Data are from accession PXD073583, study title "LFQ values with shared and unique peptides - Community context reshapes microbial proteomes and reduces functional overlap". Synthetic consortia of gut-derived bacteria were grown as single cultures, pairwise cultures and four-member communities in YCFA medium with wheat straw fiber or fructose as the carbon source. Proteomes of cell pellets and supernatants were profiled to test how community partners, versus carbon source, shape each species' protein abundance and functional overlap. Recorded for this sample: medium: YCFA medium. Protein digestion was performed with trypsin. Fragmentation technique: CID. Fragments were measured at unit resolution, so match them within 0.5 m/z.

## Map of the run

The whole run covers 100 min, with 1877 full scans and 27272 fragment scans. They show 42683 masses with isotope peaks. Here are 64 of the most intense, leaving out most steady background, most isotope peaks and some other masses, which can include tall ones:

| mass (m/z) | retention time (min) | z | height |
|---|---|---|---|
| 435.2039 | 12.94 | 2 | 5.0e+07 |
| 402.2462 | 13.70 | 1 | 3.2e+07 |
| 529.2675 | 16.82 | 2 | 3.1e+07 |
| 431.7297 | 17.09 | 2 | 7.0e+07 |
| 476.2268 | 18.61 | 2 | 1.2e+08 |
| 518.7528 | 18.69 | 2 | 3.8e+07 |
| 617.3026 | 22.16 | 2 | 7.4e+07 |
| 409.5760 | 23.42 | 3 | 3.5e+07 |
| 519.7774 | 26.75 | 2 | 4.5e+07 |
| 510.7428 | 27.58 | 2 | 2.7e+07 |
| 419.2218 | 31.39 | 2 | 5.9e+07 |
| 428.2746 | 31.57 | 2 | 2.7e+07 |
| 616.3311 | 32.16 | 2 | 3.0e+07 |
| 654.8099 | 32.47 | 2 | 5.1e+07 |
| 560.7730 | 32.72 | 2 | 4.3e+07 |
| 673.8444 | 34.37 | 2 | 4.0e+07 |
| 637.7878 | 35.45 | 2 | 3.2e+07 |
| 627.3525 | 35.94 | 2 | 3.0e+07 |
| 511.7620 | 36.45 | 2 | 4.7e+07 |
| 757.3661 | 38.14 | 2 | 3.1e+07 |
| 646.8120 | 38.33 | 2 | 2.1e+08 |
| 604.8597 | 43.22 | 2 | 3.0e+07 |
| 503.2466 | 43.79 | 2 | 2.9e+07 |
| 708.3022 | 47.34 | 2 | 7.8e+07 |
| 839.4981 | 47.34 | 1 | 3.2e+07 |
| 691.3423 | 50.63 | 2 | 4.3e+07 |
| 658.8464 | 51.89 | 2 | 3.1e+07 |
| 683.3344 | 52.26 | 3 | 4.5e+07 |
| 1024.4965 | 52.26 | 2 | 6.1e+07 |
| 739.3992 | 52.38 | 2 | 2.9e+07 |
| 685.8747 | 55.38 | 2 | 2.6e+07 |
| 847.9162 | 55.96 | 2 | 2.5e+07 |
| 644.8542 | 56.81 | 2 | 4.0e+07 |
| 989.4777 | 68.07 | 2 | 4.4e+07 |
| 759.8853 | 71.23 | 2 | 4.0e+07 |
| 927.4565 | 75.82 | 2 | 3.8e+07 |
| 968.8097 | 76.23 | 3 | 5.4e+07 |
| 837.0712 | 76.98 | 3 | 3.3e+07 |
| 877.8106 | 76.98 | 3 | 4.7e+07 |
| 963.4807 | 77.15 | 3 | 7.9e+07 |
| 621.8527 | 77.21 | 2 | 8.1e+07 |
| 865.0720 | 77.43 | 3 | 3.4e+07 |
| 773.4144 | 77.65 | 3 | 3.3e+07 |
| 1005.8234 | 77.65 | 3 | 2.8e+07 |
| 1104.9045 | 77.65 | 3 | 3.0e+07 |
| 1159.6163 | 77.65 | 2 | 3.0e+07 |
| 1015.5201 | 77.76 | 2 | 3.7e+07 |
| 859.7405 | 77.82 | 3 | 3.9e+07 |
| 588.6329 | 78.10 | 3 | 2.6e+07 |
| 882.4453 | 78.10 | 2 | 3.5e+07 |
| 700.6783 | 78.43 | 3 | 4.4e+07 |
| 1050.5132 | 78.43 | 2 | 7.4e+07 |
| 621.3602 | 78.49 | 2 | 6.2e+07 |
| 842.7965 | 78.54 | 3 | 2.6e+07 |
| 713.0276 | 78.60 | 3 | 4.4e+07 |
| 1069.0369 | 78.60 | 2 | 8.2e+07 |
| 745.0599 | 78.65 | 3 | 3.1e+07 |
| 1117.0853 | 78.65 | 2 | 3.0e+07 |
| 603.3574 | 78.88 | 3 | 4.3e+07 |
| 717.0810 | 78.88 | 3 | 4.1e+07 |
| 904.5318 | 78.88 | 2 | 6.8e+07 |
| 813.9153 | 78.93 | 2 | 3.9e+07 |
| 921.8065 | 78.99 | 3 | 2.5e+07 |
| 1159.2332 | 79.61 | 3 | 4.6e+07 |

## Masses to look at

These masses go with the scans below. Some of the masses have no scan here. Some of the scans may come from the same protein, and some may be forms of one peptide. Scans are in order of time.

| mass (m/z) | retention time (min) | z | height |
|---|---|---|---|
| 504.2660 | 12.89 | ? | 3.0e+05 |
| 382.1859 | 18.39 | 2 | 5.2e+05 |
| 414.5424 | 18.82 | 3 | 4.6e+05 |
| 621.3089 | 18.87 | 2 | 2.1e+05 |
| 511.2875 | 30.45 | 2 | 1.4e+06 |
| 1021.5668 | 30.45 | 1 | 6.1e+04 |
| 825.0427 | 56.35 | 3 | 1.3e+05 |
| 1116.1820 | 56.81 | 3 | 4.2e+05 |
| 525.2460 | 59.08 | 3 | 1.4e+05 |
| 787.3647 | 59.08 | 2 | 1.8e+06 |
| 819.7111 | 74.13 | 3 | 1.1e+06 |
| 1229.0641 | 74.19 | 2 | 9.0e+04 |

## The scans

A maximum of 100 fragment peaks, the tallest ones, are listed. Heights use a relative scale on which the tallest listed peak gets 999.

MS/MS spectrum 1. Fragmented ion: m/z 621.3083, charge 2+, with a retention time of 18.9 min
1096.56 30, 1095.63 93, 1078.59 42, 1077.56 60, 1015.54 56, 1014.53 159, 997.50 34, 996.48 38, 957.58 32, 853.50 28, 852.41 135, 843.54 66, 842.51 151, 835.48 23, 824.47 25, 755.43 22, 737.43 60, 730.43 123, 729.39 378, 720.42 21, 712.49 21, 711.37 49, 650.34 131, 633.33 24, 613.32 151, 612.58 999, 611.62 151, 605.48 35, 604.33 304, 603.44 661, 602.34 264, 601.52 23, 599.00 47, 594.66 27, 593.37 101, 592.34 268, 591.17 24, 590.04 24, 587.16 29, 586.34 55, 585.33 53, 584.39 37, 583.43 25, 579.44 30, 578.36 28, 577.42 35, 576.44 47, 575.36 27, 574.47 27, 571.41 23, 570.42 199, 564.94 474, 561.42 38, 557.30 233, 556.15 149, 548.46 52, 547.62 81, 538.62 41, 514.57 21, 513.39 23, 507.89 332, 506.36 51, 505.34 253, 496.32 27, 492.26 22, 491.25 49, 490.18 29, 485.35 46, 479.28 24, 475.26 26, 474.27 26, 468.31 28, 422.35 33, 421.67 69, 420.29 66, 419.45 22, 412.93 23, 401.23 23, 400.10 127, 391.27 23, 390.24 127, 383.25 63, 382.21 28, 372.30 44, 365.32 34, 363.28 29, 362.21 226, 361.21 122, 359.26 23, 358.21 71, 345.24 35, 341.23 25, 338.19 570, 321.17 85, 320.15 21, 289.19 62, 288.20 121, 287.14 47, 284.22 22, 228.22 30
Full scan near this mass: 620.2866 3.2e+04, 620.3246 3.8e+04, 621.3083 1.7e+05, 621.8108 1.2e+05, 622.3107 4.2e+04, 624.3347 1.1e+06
Candidate sequences:
1) INGDIHSN(+0.98)GSVK (prob. 99%)
Protein: Polymer-forming protein (SAMN02745229_03304, A0A1M6CB64, Butyrivibrio fibrisolvens)
Explained peaks: 382.21 is b4-H2O, 383.25 is b4-NH3, 390.24 is y4, 391.27 is y4 13C, 400.10 is b4, 401.23 is b4 13C, 485.35 is a5, 496.32 is b5-NH3, 505.34 is y5, 506.36 is y5 13C, 507.89 is y10++, 513.39 is b5, 564.94 is y11++, 592.34 is y6, 593.37 is y6 13C, 612.58 is parent-H2O++, 633.33 is b6-NH3, 650.34 is b6, 711.37 is y7-H2O, 712.49 is y7-H2O 13C, 720.42 is b7-NH3, 729.39 is y7, 730.43 is y7 13C, 737.43 is b7, 835.48 is b8-NH3, 842.51 is y8, 843.54 is y8 13C, 852.41 is b8, 853.50 is b8 13C, 957.58 is y9, 1014.53 is y10, 1015.54 is y10 13C, 1077.56 is b11-H2O, 1095.63 is b11, 1096.56 is b11 13C

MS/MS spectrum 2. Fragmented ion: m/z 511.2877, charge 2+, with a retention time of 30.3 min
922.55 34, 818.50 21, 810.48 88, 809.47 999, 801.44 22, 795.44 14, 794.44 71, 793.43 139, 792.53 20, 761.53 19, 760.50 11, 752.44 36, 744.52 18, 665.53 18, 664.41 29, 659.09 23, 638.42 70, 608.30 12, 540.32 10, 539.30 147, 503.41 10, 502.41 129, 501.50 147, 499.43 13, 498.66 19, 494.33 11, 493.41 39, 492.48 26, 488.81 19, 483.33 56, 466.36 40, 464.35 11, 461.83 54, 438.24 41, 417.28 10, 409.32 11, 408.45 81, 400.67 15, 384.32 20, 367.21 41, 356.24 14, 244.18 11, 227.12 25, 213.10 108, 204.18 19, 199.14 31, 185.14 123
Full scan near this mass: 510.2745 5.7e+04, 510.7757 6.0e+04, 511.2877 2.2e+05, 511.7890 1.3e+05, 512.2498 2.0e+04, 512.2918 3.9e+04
Candidate sequences:
1) VIGNVTAYGK (prob. 99%)
Protein: Polymer-forming protein (SAMN02745229_03304, A0A1M6CB64, Butyrivibrio fibrisolvens)
Explained peaks: 185.14 is a2, 204.18 is y2, 213.10 is b2, 438.24 is y4, 461.83 is y9++, 466.36 is b5-NH3, 483.33 is b5, 539.30 is y5, 540.32 is y5 13C, 752.44 is y7, 792.53 is y8-NH3, 801.44 is b8-NH3, 809.47 is y8, 810.48 is y8 13C, 818.50 is b8, 922.55 is y9

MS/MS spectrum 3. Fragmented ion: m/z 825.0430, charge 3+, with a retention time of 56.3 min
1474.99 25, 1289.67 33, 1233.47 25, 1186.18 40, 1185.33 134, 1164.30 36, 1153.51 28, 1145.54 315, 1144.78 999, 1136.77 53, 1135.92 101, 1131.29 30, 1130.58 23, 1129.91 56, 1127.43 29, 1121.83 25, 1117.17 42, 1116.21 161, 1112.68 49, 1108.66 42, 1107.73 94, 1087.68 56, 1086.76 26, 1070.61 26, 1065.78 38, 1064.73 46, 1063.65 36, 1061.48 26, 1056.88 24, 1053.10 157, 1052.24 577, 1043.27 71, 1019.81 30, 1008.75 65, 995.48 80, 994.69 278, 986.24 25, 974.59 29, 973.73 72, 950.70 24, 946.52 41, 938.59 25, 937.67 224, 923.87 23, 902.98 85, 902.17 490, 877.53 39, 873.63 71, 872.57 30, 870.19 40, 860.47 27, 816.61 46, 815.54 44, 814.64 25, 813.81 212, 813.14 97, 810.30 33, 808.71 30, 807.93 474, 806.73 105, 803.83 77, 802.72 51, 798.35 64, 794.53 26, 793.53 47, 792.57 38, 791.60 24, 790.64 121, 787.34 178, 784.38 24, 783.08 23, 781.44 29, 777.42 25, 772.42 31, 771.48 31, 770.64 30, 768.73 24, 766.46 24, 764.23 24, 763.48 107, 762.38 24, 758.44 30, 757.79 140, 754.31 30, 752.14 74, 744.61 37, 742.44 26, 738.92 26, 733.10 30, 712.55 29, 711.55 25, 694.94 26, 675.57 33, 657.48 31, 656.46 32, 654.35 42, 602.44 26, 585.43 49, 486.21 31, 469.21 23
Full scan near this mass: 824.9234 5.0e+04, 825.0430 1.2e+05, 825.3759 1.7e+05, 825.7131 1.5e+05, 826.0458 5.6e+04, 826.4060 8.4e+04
Candidate sequences:
1) NAGQDNAGVEEVDLDSM(+15.99)LSHLDK (prob. 99%)
Protein: Polymer-forming protein (SAMN02745229_03304, A0A1M6CB64, Butyrivibrio fibrisolvens)
Explained peaks: 486.21 is b5, 712.55 is y6, 763.48 is y21+++, 787.34 is y22+++, 807.93 is b16++, 902.17 is y16++, 937.67 is y17++, 946.52 is y8, 994.69 is y18++, 1052.24 is y19++, 1061.48 is y9, 1116.21 is y20++, 1135.92 is y21-H2O++ or y21-NH3++, 1144.78 is y21++, 1289.67 is y11

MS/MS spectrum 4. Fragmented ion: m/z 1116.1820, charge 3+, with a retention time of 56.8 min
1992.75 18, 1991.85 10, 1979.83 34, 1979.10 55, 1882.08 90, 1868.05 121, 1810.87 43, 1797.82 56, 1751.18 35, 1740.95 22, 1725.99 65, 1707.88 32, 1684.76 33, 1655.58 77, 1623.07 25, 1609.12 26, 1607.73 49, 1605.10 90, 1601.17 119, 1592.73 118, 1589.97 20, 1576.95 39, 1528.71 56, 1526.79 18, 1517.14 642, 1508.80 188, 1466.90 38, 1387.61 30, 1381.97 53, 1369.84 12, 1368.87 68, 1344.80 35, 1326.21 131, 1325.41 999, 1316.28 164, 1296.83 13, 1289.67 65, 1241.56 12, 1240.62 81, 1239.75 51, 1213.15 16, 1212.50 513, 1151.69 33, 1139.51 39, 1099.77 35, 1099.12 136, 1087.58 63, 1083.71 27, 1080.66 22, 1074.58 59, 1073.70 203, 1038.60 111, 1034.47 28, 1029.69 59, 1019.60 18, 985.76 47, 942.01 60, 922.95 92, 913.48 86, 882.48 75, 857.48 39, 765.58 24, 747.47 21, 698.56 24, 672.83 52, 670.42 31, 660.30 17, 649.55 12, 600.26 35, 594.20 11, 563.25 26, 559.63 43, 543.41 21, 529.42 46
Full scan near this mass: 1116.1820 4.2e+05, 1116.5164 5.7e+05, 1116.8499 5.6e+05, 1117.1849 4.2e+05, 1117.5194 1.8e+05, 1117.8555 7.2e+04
Candidate sequences:
1) IQVEDIPEPEESVAAQNEEPEDEPEEVPAK (prob. 90%)
Protein: Polymer-forming protein (SAMN02745229_03304, A0A1M6CB64, Butyrivibrio fibrisolvens)
Explained peaks: 543.41 is y5, 670.42 is a6, 698.56 is b6, 1034.47 is y19++, 1099.12 is y20++, 1212.50 is y22++, 1239.75 is y11, 1289.67 is b23++, 1316.28 is y24-H2O++, 1325.41 is y24++, 1381.97 is y25++, 1508.80 is a14, 1517.14 is b27++, 1601.17 is b29++, 1607.73 is b15, 1810.87 is y16, 1882.08 is y17, 1979.10 is b18

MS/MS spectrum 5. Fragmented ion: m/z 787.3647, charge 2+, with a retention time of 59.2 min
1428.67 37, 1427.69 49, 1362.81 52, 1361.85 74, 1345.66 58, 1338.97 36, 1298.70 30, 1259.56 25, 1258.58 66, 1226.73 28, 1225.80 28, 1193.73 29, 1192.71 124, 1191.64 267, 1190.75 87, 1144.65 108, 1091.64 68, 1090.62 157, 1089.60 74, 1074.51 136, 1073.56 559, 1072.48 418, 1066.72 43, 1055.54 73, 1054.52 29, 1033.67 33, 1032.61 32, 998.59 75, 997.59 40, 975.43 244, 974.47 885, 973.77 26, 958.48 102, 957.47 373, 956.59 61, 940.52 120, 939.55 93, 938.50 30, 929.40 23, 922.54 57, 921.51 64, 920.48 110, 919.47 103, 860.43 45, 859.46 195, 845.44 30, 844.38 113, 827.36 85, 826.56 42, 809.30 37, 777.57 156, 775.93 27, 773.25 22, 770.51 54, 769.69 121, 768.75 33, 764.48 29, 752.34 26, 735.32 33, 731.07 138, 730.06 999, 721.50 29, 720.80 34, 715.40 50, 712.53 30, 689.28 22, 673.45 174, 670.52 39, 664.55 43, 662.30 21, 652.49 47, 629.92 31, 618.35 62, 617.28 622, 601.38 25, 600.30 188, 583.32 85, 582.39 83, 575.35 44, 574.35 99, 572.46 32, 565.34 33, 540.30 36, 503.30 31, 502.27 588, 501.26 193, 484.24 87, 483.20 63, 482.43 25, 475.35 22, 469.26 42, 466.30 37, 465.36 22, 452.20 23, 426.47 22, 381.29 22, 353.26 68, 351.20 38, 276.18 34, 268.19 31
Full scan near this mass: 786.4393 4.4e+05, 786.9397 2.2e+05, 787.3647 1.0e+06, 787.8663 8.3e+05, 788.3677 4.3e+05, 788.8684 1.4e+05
Candidate sequences:
1) DLSNAVDEIDPEEK (prob. 99%)
Protein: Polymer-forming protein (SAMN02745229_03304, A0A1M6CB64, Butyrivibrio fibrisolvens)
Explained peaks: 276.18 is y2, 483.20 is b5-H2O, 484.24 is b5-NH3 or y4-H2O, 501.26 is b5, 502.27 is y4, 503.30 is y4 13C, 582.39 is b6-H2O, 583.32 is b6-NH3, 600.30 is b6, 601.38 is b6 13C, 617.28 is y5, 618.35 is y5 13C, 673.45 is y12++, 715.40 is b7, 730.06 is y13++, 827.36 is b8-NH3, 844.38 is b8, 845.44 is b8 13C, 859.46 is y7, 860.43 is y7 13C, 939.55 is b9-H2O, 940.52 is b9-NH3, 957.47 is b9, 958.48 is b9 13C, 974.47 is y8, 975.43 is y8 13C, 1054.52 is b10-H2O, 1072.48 is b10, 1073.56 is y9, 1074.51 is y9 13C, 1144.65 is y10, 1258.58 is y11, 1259.56 is y11 13C, 1298.70 is b12, 1345.66 is y12, 1427.69 is b13, 1428.67 is b13 13C

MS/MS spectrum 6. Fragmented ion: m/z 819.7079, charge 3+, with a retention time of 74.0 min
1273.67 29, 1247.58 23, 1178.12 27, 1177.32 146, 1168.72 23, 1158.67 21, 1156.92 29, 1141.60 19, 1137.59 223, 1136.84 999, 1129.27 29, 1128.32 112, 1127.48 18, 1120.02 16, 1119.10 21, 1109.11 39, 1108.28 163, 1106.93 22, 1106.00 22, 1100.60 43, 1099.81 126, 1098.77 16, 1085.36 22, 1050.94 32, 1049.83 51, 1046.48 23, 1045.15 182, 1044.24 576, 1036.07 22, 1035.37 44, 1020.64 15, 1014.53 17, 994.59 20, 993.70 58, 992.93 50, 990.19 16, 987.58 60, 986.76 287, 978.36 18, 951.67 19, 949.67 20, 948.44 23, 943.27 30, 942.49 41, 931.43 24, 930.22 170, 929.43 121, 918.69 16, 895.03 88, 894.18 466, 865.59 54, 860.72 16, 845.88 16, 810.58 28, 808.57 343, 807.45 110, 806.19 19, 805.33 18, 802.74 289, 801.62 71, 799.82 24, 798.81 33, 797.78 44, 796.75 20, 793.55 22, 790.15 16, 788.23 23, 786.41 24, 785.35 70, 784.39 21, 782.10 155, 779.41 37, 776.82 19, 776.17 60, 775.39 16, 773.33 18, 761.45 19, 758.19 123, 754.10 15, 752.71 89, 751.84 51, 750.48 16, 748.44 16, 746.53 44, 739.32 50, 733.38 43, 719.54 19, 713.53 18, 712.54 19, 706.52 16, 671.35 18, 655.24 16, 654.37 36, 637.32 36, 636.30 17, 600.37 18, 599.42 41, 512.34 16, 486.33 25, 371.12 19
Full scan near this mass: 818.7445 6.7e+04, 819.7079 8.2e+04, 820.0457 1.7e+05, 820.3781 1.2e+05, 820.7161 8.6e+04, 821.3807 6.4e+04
Against scan 3, the neutral mass is about 16.01 Da lighter. Shared peaks include scan 3's b5. Moved by the same mass, divided by the ion's charge: that scan's y11 to 1273.67, y16++ to 894.18, y17++ to 929.43, y18++ to 986.76, y19++ to 1044.24.
Candidate sequences:
1) NAGQDNAGVEEVDLDSMLSHLDK (prob. 99%)
Protein: Polymer-forming protein (SAMN02745229_03304, A0A1M6CB64, Butyrivibrio fibrisolvens)
Explained peaks: 486.33 is b5, 599.42 is y5, 637.32 is y11++, 758.19 is y21+++, 782.10 is y22+++, 865.59 is y15++, 894.18 is y16++, 929.43 is y17++, 930.22 is b18++ or y8, 986.76 is y18++, 1044.24 is y19++, 1085.36 is b11, 1108.28 is y20++, 1136.84 is y21++, 1158.67 is y10, 1273.67 is y11

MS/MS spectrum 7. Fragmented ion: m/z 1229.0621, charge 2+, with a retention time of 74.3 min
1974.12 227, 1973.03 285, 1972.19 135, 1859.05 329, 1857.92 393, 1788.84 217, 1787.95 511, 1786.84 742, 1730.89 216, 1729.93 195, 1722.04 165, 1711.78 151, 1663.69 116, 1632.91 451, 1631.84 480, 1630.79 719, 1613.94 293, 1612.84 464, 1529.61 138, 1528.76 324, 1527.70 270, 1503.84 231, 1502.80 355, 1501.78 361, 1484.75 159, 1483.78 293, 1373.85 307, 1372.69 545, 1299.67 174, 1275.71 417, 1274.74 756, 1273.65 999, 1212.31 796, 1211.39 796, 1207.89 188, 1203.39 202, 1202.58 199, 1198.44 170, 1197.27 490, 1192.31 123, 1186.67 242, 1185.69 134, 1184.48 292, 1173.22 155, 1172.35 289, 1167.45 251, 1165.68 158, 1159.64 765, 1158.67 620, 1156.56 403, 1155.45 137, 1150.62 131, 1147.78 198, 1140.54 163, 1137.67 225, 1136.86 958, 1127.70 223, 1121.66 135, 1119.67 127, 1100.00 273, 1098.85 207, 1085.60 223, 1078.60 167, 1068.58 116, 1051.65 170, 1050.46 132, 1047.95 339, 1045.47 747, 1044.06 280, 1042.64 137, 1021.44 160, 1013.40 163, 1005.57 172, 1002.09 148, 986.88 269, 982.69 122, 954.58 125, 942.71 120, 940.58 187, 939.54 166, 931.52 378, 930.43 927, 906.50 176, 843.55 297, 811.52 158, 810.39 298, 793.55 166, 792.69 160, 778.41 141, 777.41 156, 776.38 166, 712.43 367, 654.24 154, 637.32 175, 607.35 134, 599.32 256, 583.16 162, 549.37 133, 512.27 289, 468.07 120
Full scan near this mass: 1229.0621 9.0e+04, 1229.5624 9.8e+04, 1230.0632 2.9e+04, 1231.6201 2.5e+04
Same neutral mass as scan 6, in a different charge state and at about the same time. Recurring here: that scan's b11, y5, y10, y11, y11++, y19++ and y21++.
Candidate sequences:
1) NAGQDNAGVEEVDLDSMLSHLDK (prob. 99%)
Protein: Polymer-forming protein (SAMN02745229_03304, A0A1M6CB64, Butyrivibrio fibrisolvens)
Explained peaks: 512.27 is y4, 583.16 is b6-NH3, 599.32 is y5, 637.32 is y11++, 654.24 is b7-NH3, 712.43 is y6, 810.39 is b9-NH3, 811.52 is b9-NH3 13C, 843.55 is y7, 930.43 is y8, 931.52 is y8 13C, 1044.06 is y19++, 1045.47 is y9, 1085.60 is b11, 1136.86 is y21++, 1158.67 is y10, 1167.45 is b12-NH3, 1172.35 is y22++, 1184.48 is b12, 1273.65 is y11, 1274.74 is y11 13C, 1299.67 is b13, 1372.69 is y12, 1373.85 is y12 13C, 1483.78 is y13-H2O, 1501.78 is y13, 1502.80 is y13 13C, 1527.70 is b15, 1630.79 is y14, 1631.84 is y14 13C, 1729.93 is y15, 1730.89 is y15 13C, 1786.84 is y16, 1787.95 is y16 13C, 1857.92 is y17, 1859.05 is y17 13C

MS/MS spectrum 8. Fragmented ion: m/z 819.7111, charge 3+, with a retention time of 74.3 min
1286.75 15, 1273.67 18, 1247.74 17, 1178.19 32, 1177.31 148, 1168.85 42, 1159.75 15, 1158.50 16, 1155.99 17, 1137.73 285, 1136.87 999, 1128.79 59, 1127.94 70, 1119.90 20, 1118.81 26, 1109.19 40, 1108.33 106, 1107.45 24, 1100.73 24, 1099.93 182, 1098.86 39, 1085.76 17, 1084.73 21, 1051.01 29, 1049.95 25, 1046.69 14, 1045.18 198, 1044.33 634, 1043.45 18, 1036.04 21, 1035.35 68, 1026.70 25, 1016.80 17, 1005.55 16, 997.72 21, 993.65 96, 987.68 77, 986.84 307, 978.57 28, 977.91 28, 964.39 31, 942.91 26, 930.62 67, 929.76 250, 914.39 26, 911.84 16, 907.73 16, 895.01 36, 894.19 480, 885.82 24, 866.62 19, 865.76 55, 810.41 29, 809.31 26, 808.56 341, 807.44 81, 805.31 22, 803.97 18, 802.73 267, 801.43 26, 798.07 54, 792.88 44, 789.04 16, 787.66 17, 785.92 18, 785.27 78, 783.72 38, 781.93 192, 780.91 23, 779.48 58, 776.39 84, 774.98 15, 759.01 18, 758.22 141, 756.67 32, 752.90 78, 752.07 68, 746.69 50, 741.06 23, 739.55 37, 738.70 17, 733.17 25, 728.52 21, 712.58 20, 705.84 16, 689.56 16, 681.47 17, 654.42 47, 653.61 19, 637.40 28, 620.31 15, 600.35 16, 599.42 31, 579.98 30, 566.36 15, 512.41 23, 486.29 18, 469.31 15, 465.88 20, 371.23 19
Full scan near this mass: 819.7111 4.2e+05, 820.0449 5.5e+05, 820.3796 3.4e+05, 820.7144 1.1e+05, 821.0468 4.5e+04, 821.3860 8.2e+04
Same neutral mass as scan 7, in a different charge state and at about the same time. Recurring here: that scan's y4, y5, y11++, y19++ and y21++.
Candidate sequences:
1) NAGQDNAGVEEVDLDSMLSHLDK (prob. 99%)
Protein: Polymer-forming protein (SAMN02745229_03304, A0A1M6CB64, Butyrivibrio fibrisolvens)
Explained peaks: 512.41 is y4, 599.42 is y5, 637.40 is y11++, 758.22 is y21+++, 781.93 is y22+++, 894.19 is y16++, 929.76 is y17++ or b18++, 986.84 is y18++, 1044.33 is y19++, 1108.33 is y20++, 1136.87 is y21++

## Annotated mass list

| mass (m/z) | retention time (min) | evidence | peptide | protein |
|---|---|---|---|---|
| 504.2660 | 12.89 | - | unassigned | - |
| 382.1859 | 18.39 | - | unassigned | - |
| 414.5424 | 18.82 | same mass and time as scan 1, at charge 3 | INGDIHSN(+0.98)GSVK | Polymer-forming protein (A0A1M6CB64) |
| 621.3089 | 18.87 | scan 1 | INGDIHSN(+0.98)GSVK | Polymer-forming protein (A0A1M6CB64) |
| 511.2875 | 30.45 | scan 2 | VIGNVTAYGK | Polymer-forming protein (A0A1M6CB64) |
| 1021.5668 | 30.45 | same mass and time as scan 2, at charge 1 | VIGNVTAYGK | Polymer-forming protein (A0A1M6CB64) |
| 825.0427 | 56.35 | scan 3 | NAGQDNAGVEEVDLDSM(+15.99)LSHLDK | Polymer-forming protein (A0A1M6CB64) |
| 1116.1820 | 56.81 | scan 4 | IQVEDIPEPEESVAAQNEEPEDEPEEVPAK | Polymer-forming protein (A0A1M6CB64) |
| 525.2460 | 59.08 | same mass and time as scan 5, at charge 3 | DLSNAVDEIDPEEK | Polymer-forming protein (A0A1M6CB64) |
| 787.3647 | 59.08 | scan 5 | DLSNAVDEIDPEEK | Polymer-forming protein (A0A1M6CB64) |
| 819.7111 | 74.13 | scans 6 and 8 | NAGQDNAGVEEVDLDSMLSHLDK | Polymer-forming protein (A0A1M6CB64) |
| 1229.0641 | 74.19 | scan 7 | NAGQDNAGVEEVDLDSMLSHLDK | Polymer-forming protein (A0A1M6CB64) |

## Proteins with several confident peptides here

- Scans 1, 2, 3, 4, 5, 6, 7 and 8: 5 peptides of Polymer-forming protein (SAMN02745229_03304, A0A1M6CB64, Butyrivibrio fibrisolvens). These scans cover residues 10-23, 29-81, 244-253 and 276-287 of its 368 residues.